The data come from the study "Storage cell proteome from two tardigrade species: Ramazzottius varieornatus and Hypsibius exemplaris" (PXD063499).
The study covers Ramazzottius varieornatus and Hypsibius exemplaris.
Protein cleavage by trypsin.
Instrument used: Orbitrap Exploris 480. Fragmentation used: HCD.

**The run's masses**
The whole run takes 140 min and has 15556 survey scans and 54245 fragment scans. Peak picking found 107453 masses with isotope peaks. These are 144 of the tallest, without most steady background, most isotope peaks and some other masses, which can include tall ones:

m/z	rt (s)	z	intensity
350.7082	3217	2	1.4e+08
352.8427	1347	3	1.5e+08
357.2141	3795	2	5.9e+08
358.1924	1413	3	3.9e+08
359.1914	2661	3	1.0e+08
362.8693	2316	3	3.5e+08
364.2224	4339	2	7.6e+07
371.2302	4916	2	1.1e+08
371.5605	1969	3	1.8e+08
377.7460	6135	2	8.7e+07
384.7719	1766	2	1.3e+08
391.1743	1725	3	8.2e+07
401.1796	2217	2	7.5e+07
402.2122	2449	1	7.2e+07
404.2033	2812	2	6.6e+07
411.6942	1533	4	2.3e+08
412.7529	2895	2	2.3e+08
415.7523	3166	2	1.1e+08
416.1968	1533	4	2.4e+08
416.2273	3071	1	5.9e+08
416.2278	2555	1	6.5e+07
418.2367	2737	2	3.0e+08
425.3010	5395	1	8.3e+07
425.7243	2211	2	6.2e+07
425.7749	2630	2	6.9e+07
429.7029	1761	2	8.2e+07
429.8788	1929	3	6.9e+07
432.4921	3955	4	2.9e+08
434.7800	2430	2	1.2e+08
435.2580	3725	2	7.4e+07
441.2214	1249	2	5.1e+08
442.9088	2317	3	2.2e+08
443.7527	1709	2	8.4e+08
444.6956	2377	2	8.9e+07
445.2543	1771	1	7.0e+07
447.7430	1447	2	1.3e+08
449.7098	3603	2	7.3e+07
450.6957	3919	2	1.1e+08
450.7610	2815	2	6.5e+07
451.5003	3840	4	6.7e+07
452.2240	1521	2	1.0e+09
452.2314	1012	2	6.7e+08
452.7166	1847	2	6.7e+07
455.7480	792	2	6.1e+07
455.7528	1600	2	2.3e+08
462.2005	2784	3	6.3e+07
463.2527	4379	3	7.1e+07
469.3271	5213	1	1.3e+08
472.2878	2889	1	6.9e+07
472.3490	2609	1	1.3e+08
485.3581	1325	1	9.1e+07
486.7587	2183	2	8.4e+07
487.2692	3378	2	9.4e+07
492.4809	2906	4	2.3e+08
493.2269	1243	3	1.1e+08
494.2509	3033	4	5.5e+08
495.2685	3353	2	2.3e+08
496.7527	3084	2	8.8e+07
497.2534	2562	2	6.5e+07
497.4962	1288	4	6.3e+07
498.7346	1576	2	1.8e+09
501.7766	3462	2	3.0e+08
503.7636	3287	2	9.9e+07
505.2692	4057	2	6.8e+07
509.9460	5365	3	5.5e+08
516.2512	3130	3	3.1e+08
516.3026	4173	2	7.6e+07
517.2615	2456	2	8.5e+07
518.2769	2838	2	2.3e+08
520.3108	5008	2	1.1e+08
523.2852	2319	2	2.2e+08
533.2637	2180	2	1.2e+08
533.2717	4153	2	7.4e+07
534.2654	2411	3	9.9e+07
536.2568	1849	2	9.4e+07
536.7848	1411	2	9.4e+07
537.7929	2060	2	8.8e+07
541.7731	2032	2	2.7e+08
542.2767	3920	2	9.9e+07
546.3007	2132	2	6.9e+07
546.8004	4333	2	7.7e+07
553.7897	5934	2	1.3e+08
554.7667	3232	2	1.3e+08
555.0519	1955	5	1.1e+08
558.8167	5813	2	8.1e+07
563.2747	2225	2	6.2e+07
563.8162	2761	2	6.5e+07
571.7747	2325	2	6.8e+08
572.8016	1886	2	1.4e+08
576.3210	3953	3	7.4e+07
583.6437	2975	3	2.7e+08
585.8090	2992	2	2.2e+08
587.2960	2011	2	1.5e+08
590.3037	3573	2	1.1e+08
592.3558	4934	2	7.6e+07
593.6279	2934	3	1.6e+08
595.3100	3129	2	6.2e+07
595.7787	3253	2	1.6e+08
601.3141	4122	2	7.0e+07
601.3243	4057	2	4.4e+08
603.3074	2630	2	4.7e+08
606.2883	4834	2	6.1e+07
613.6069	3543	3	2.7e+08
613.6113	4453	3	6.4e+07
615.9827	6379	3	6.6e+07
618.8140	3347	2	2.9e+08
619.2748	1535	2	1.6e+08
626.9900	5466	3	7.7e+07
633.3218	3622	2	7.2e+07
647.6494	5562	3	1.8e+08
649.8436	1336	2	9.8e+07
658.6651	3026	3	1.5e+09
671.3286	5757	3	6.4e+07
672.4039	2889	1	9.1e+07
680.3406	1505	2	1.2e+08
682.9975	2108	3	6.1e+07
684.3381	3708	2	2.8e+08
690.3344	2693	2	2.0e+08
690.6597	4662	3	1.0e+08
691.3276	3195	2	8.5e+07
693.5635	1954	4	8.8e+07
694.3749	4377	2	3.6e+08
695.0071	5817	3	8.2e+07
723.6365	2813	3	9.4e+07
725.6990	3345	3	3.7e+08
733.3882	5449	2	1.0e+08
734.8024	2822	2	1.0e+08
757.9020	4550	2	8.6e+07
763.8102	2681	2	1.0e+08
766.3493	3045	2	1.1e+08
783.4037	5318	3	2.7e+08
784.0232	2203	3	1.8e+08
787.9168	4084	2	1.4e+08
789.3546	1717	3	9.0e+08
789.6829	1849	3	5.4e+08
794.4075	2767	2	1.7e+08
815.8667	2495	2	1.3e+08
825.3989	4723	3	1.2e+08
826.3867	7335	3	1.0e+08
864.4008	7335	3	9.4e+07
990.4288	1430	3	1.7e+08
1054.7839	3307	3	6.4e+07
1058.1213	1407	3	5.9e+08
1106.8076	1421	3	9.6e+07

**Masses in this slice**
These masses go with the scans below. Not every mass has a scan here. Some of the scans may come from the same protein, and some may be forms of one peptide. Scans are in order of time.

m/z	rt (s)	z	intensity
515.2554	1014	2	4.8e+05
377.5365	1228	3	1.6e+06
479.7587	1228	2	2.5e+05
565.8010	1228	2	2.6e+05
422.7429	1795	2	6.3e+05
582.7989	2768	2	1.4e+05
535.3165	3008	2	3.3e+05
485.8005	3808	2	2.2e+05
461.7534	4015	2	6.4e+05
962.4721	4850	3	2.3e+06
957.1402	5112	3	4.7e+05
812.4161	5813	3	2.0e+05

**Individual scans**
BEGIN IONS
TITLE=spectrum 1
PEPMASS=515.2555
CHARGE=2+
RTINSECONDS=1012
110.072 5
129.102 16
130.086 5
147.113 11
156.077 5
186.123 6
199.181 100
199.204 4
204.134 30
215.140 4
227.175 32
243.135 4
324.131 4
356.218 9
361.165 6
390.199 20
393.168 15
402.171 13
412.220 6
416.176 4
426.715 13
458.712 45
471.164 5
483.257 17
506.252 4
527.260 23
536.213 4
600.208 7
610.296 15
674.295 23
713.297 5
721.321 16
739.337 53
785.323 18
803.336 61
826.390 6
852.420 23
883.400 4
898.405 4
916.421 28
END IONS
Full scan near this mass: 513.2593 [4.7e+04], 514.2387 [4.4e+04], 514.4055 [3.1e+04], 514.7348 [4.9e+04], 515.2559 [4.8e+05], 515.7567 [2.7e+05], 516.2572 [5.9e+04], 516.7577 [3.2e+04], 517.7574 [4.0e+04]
Plausible peptides: {"LLEM(+15.99)HGEGK": 0.99}
From: Small ribosomal subunit protein eS1 (RvY_18328-1, A0A1D1WB24)
Fragment matches: [(110.072, "immonium H"), (129.102, "y1-H2O"), (130.086, "y1-NH3"), (147.113, "y1"), (186.123, "y2-H2O"), (199.181, "a2"), (204.134, "y2"), (215.140, "int(LE-CO)"), (227.175, "b2"), (243.135, "int(LE)"), (324.131, "int(HGE)"), (356.218, "b3"), (390.199, "y4"), (393.168, "y7-H2O 2+"), (402.171, "y7 2+"), (426.715, "y8-CH4SO 2+"), (458.712, "y8 2+"), (471.164, "int(EM(+15.99)HG)"), (483.257, "parent-CH4SO 2+"), (506.252, "parent-H2O 2+"), (527.260, "y5"), (610.296, "y6-CH4SO"), (674.295, "y6"), (739.337, "y7-CH4SO"), (785.323, "y7-H2O"), (803.336, "y7"), (852.420, "y8-CH4SO"), (883.400, "b8"), (898.405, "y8-H2O"), (916.421, "y8")]

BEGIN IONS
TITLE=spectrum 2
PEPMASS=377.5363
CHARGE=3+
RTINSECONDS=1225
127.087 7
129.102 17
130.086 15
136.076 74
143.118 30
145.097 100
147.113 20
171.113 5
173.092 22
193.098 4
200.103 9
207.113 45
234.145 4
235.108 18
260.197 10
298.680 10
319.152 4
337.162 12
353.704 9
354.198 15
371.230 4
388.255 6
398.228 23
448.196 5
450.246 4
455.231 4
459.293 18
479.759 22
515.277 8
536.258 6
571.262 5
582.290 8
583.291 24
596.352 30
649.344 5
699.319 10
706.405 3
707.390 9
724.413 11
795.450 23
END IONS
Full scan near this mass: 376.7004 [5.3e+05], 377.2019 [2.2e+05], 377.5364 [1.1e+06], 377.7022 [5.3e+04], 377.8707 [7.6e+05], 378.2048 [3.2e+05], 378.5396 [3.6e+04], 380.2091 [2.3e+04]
Plausible peptides: {"TAYAQHAQIK": 0.99}
From: Small ribosomal subunit protein eS1 (RvY_18328-1, A0A1D1WB24)
Fragment matches: [(129.102, "y1-H2O"), (130.086, "y1-NH3"), (136.076, "immonium Y"), (145.097, "a2"), (147.113, "y1"), (173.092, "b2"), (200.103, "int(AQ)"), (207.113, "int(AY-CO)"), (235.108, "int(AY)"), (260.197, "y2"), (298.680, "y5 2+"), (337.162, "int(AQH)"), (354.198, "y6-NH3 2+"), (371.230, "y3-NH3"), (388.255, "y3"), (398.228, "y7 2+"), (450.246, "int(HAQI)"), (459.293, "y4"), (479.759, "y8 2+"), (515.277, "y9 2+"), (596.352, "y5"), (707.390, "y6-NH3"), (724.413, "y6"), (795.450, "y7")]

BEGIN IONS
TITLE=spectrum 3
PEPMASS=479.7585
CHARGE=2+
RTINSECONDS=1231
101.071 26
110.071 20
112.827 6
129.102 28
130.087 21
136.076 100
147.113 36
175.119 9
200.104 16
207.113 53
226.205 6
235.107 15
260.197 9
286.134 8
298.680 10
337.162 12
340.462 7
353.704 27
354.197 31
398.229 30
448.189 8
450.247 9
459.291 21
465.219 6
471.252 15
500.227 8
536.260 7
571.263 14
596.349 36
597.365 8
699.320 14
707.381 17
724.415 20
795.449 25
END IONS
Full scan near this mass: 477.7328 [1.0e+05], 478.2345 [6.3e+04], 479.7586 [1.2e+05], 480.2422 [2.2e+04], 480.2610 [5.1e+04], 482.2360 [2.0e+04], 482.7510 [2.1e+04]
Against scan 2, this peptide measures about 172.08 Da lighter. The two peak together, so the shorter may have broken off the longer in the ion source. Recurring here: that scan's y1, y2, y4, y5, y5 2+, y6, y7 and y7 2+.
Plausible peptides: {"YAQHAQIK": 0.99}
From: Small ribosomal subunit protein eS1 (RvY_18328-1, A0A1D1WB24)
Fragment matches: [(101.071, "immonium Q"), (110.071, "immonium H"), (129.102, "y1-H2O"), (130.087, "y1-NH3"), (136.076, "immonium Y"), (147.113, "y1"), (200.104, "int(AQ)"), (207.113, "a2"), (235.107, "b2"), (260.197, "y2"), (286.134, "b5 2+"), (298.680, "y5 2+"), (337.162, "int(AQH)"), (354.197, "y6-NH3 2+"), (398.229, "y7 2+"), (450.247, "int(HAQI)"), (459.291, "y4"), (465.219, "int(QHAQ)"), (471.252, "parent-NH3 2+"), (500.227, "b4"), (571.263, "b5"), (596.349, "y5"), (699.320, "b6"), (707.381, "y6-NH3"), (724.415, "y6"), (795.449, "y7")]

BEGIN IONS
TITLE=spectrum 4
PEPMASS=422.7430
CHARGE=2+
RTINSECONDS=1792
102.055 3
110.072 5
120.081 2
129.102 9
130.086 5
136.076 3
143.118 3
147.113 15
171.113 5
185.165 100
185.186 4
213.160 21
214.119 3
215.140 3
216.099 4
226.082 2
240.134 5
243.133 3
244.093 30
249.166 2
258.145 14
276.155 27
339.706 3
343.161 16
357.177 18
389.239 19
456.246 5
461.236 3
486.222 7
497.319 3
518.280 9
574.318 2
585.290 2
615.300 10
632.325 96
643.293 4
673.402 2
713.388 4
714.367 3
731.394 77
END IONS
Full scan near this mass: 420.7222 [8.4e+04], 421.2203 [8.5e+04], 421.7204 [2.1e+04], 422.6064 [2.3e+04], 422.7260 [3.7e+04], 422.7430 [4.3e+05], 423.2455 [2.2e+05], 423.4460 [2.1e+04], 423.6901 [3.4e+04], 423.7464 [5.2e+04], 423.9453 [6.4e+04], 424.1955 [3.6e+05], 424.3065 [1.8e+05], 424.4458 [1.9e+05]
Plausible peptides: {"IVNEIEK": 0.98}
From: Proteasome subunit alpha type (RvY_06844-1, A0A1D1V9I6)
Fragment matches: [(102.055, "immonium E"), (129.102, "y1-H2O"), (130.086, "y1-NH3"), (147.113, "y1"), (185.165, "a2"), (213.160, "b2"), (214.119, "int(VN)"), (215.140, "int(EI-CO)"), (216.099, "int(NE-CO)"), (226.082, "int(NE-H2O)"), (243.133, "int(EI)"), (244.093, "int(NE)"), (258.145, "y2-H2O"), (276.155, "y2"), (343.161, "int(VNE)"), (357.177, "int(NEI)"), (389.239, "y3"), (456.246, "b4"), (486.222, "int(NEIE)"), (518.280, "y4"), (615.300, "y5-NH3"), (632.325, "y5"), (713.388, "y6-H2O"), (714.367, "y6-NH3"), (731.394, "y6")]

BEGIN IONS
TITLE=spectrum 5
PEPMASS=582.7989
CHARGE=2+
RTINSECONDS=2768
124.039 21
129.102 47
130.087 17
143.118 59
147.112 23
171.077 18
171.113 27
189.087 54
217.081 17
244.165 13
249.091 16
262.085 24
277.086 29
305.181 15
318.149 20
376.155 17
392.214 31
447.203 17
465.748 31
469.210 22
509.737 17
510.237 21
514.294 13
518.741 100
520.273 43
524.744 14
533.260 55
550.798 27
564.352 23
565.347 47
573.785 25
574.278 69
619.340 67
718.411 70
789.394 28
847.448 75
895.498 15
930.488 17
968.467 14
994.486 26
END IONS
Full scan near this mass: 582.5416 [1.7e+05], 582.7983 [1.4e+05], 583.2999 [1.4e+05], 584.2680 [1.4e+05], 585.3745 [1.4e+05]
Plausible peptides: {"GLM(+15.99)EVVQSSAK": 0.99}
From: Proteasome subunit alpha type (RvY_06844-1, A0A1D1V9I6)
Fragment matches: [(129.102, "y1-H2O"), (130.087, "y1-NH3"), (143.118, "a2"), (147.112, "y1"), (171.113, "b2"), (249.091, "int(M(+15.99)E-CO)"), (277.086, "int(M(+15.99)E)"), (305.181, "y3"), (318.149, "b3"), (376.155, "int(M(+15.99)EV)"), (392.214, "y4"), (520.273, "y5"), (550.798, "parent-CH4SO 2+"), (619.340, "y6"), (718.411, "y7"), (847.448, "y8"), (930.488, "y9-CH4SO"), (994.486, "y9")]

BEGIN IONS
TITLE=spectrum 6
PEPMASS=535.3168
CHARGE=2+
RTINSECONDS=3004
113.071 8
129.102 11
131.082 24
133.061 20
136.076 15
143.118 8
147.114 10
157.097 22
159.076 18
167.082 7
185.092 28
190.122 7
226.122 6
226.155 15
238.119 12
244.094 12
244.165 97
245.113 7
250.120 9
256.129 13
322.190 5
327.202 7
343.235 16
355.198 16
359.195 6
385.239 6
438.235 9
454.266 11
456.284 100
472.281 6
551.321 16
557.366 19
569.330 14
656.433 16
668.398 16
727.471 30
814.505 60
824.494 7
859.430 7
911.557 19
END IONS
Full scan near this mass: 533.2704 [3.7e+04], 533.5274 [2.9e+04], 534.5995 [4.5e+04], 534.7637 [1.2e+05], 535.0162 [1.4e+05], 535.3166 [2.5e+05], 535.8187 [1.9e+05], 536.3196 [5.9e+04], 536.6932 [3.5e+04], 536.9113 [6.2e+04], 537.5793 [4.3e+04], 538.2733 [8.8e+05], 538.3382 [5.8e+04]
Plausible peptides: {"ASPSAVTIVPK": 0.99}
From: Metalloendopeptidase (RvY_08395-1, A0A1D1VAA3)
Fragment matches: [(129.102, "y1-H2O"), (131.082, "a2"), (147.114, "y1"), (157.097, "int(SP-CO)"), (159.076, "b2"), (167.082, "int(SP-H2O)"), (185.092, "int(SP)"), (226.155, "y2-H2O"), (238.119, "b3-H2O"), (244.165, "y2"), (256.129, "b3"), (343.235, "y3"), (355.198, "int(PSAV)"), (359.195, "int(SAVT)"), (456.284, "y9 2+"), (557.366, "y5"), (569.330, "int(PSAVTI)"), (656.433, "y6"), (727.471, "y7"), (814.505, "y8"), (911.557, "y9")]

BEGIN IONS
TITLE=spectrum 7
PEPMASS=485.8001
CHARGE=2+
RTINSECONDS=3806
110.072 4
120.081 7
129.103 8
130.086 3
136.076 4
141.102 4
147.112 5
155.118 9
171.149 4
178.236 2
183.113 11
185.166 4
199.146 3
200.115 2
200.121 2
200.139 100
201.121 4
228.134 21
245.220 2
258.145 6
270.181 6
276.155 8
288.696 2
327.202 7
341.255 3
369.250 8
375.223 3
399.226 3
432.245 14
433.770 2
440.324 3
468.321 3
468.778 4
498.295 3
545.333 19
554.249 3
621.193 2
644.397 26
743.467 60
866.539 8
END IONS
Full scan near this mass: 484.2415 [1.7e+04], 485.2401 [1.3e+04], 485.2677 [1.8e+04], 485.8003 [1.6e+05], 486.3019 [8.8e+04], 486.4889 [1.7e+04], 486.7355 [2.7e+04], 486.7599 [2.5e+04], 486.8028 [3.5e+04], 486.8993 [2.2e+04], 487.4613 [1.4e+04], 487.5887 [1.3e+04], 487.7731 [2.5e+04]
Plausible peptides: {"NIVVLGVEK": 0.99}
From: Proteasome subunit alpha type (RvY_06844-1, A0A1D1V9I6)
Fragment matches: [(129.103, "y1-H2O"), (130.086, "y1-NH3"), (147.112, "y1"), (200.139, "a2"), (228.134, "b2"), (258.145, "y2-H2O"), (270.181, "int(VLG)"), (276.155, "y2"), (327.202, "b3"), (369.250, "int(VVLG)"), (375.223, "y3"), (399.226, "int(LGVE)"), (432.245, "y4"), (545.333, "y5"), (644.397, "y6"), (743.467, "y7")]

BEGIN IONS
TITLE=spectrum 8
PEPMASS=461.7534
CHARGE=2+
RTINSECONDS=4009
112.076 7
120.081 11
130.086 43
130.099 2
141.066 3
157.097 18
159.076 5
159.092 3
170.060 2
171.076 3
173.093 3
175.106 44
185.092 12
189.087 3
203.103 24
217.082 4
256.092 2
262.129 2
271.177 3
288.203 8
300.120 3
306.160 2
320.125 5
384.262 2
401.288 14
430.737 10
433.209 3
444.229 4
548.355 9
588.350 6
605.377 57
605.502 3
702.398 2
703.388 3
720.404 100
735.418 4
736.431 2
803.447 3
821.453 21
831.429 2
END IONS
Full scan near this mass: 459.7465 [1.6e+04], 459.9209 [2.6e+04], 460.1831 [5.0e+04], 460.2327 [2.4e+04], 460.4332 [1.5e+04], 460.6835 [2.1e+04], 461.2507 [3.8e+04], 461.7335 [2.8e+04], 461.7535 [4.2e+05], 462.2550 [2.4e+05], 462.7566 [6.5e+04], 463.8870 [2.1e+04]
Plausible peptides: {"TTDGFLLR": 0.99}
From: Small ribosomal subunit protein eS1 (RvY_18328-1, A0A1D1WB24)
Fragment matches: [(120.081, "immonium F"), (175.106, "a2"), (185.092, "b2-H2O"), (189.087, "int(TD-CO)"), (203.103, "b2"), (217.082, "int(TD)"), (271.177, "y2-NH3"), (288.203, "y2"), (300.120, "b3-H2O"), (320.125, "int(DGF)"), (384.262, "y3-NH3"), (401.288, "y3"), (433.209, "int(DGFL)"), (548.355, "y4"), (588.350, "y5-NH3"), (605.377, "y5"), (702.398, "y6-H2O"), (720.404, "y6"), (803.447, "y7-H2O"), (821.453, "y7")]

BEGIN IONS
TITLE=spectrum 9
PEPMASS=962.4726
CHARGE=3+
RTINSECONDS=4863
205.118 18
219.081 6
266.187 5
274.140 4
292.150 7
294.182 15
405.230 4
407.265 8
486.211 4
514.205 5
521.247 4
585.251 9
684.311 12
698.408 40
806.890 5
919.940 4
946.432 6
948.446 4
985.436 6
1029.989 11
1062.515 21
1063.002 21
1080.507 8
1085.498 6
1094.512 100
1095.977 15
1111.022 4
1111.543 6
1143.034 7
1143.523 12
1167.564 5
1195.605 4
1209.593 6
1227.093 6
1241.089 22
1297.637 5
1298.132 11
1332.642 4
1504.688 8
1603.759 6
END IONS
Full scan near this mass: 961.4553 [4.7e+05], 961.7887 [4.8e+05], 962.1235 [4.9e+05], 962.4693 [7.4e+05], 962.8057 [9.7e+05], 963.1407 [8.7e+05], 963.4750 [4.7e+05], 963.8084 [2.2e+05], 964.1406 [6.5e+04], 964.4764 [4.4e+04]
Plausible peptides: {"GAM(+15.99)THAVTAEGTVVDRPEGYEPPVLSSV": 0.99}
From: Small ribosomal subunit protein eS1 (RvY_18328-1, A0A1D1WB24)
Fragment matches: [(205.118, "y2"), (219.081, "int(AM(+15.99))"), (274.140, "y3-H2O"), (292.150, "y3"), (294.182, "int(PPV)"), (405.230, "y4"), (407.265, "int(PPVL)"), (486.211, "a5"), (514.205, "b5"), (521.247, "b6-CH4SO"), (585.251, "b6"), (684.311, "b7"), (698.408, "y7"), (806.890, "b16 2+"), (919.940, "b18 2+"), (948.446, "b19 2+"), (985.436, "b10"), (1029.989, "b20 2+"), (1085.498, "b21-H2O 2+"), (1094.512, "b21 2+"), (1143.034, "b22 2+"), (1143.523, "b12"), (1241.089, "b24 2+"), (1297.637, "b25 2+"), (1298.132, "b25 2+ M+1"), (1332.642, "b26-NH3 2+")]

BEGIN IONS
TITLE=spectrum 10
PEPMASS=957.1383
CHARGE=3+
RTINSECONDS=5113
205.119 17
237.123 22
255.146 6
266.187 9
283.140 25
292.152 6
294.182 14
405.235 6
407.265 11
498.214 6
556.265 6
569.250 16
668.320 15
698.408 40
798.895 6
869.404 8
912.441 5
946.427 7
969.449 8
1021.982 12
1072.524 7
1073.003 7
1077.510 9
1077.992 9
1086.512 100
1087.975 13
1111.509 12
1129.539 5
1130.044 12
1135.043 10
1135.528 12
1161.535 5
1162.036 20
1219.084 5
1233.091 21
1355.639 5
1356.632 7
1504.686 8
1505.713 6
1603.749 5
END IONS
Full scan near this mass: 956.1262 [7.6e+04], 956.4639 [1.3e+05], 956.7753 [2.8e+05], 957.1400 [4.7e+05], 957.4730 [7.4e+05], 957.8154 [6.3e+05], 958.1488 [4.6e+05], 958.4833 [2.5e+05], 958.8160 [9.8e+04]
Compared with scan 9, this peptide measures about 16.00 Da lighter. The peaks in common include that scan's y2, y3, y4 and y7. Moved by the same mass, divided by the ion's charge: that scan's b5 to 498.214, b6 to 569.250, b7 to 668.320, b10 to 969.449, b16 2+ to 798.895.
Plausible peptides: {"GAMTHAVTAEGTVVDRPEGYEPPVLSSV": 0.90}
From: Small ribosomal subunit protein eS1 (RvY_18328-1, A0A1D1WB24)
Fragment matches: [(205.119, "y2"), (292.152, "y3"), (294.182, "int(PPV)"), (405.235, "y4"), (407.265, "int(PPVL)"), (498.214, "b5"), (569.250, "b6"), (668.320, "b7"), (698.408, "y7"), (798.895, "b16 2+"), (969.449, "b10"), (1021.982, "b20 2+"), (1077.510, "b21-H2O 2+"), (1077.992, "b21-NH3 2+"), (1086.512, "b21 2+"), (1135.043, "b22 2+"), (1233.091, "b24 2+")]

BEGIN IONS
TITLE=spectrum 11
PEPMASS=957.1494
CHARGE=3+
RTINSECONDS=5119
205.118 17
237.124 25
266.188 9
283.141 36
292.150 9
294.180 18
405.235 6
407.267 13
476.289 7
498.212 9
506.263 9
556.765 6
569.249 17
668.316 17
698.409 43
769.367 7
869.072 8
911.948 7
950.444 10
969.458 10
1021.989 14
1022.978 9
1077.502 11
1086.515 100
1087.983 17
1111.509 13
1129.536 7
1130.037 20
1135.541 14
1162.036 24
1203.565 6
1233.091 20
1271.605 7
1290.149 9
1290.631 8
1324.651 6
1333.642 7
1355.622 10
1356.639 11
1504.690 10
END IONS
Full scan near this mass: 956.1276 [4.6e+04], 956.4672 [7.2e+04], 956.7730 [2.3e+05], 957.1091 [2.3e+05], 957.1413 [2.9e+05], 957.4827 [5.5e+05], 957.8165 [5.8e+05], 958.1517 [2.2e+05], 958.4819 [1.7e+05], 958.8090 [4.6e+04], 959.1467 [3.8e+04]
Same precursor as scan 10 and at about the same time. The peaks in common include that scan's b10, b20 2+, b21 2+, b24 2+, y2, y3, y4 and y7.
Plausible peptides: {"GAMTHAVTAEGTVVDRPEGYEPPVLSSV": 0.90}
From: Small ribosomal subunit protein eS1 (RvY_18328-1, A0A1D1WB24)
Fragment matches: [(205.118, "y2"), (292.150, "y3"), (294.180, "int(PPV)"), (405.235, "y4"), (407.267, "int(PPVL)"), (498.212, "b5"), (569.249, "b6"), (668.316, "b7"), (698.409, "y7"), (769.367, "b8"), (911.948, "b18 2+"), (969.458, "b10"), (1021.989, "b20 2+"), (1077.502, "b21-H2O 2+"), (1086.515, "b21 2+"), (1233.091, "b24 2+"), (1324.651, "b26-NH3 2+")]

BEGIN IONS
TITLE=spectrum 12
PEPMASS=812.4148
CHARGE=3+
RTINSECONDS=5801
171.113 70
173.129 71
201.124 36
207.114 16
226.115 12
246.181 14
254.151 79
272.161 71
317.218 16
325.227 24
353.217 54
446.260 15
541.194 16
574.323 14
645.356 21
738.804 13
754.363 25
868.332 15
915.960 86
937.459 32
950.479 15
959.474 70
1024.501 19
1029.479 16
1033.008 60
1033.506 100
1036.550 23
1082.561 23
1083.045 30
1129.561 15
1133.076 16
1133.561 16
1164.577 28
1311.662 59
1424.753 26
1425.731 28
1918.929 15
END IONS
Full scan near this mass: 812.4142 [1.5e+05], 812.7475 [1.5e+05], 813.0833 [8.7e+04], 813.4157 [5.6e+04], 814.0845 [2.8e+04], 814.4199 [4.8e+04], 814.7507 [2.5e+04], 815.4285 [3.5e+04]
Plausible peptides: {"AVTVFSPDGHLFQVEYAQEAVK": 0.99}
From: Proteasome subunit alpha type (RvY_06844-1, A0A1D1V9I6)
Fragment matches: [(171.113, "b2"), (173.129, "int(VT-CO)"), (201.124, "int(VT)"), (246.181, "y2"), (254.151, "b3-H2O"), (272.161, "b3"), (317.218, "y3"), (353.217, "b4-H2O"), (446.260, "y4"), (574.323, "y5"), (645.356, "y6"), (915.960, "y16 2+"), (937.459, "y8"), (950.479, "y17-H2O 2+"), (959.474, "y17 2+"), (1024.501, "y18-NH3 2+"), (1033.008, "y18 2+"), (1033.506, "y18 2+ M+1"), (1036.550, "y9"), (1082.561, "y19 2+"), (1133.076, "y20 2+"), (1164.577, "y10"), (1311.662, "y11"), (1424.753, "y12")]

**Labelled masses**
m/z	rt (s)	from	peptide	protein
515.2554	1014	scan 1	LLEM(+15.99)HGEGK	Small ribosomal subunit protein eS1 (A0A1D1WB24)
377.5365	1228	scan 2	TAYAQHAQIK	Small ribosomal subunit protein eS1 (A0A1D1WB24)
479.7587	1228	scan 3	YAQHAQIK	Small ribosomal subunit protein eS1 (A0A1D1WB24)
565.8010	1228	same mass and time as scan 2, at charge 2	TAYAQHAQIK	Small ribosomal subunit protein eS1 (A0A1D1WB24)
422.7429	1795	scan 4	IVNEIEK	Proteasome subunit alpha type (A0A1D1V9I6)
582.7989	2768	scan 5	GLM(+15.99)EVVQSSAK	Proteasome subunit alpha type (A0A1D1V9I6)
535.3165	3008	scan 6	ASPSAVTIVPK	Metalloendopeptidase (A0A1D1VAA3)
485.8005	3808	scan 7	NIVVLGVEK	Proteasome subunit alpha type (A0A1D1V9I6)
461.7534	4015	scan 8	TTDGFLLR	Small ribosomal subunit protein eS1 (A0A1D1WB24)
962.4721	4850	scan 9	GAM(+15.99)THAVTAEGTVVDRPEGYEPPVLSSV	Small ribosomal subunit protein eS1 (A0A1D1WB24)
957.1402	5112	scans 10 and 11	GAMTHAVTAEGTVVDRPEGYEPPVLSSV	Small ribosomal subunit protein eS1 (A0A1D1WB24)
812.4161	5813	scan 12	AVTVFSPDGHLFQVEYAQEAVK	Proteasome subunit alpha type (A0A1D1V9I6)

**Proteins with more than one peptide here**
- Scans 1, 2, 3, 8, 9, 10 and 11: 5 peptides of Small ribosomal subunit protein eS1 (RvY_18328-1, A0A1D1WB24). These scans cover residues 130-137, 154-163 and 229-265 of its 265 residues.
- Scans 4, 5, 7 and 12: 4 peptides of Proteasome subunit alpha type (RvY_06844-1, A0A1D1V9I6). These scans cover residues 10-31, 43-51, 198-208 and 232-238 of its 256 residues.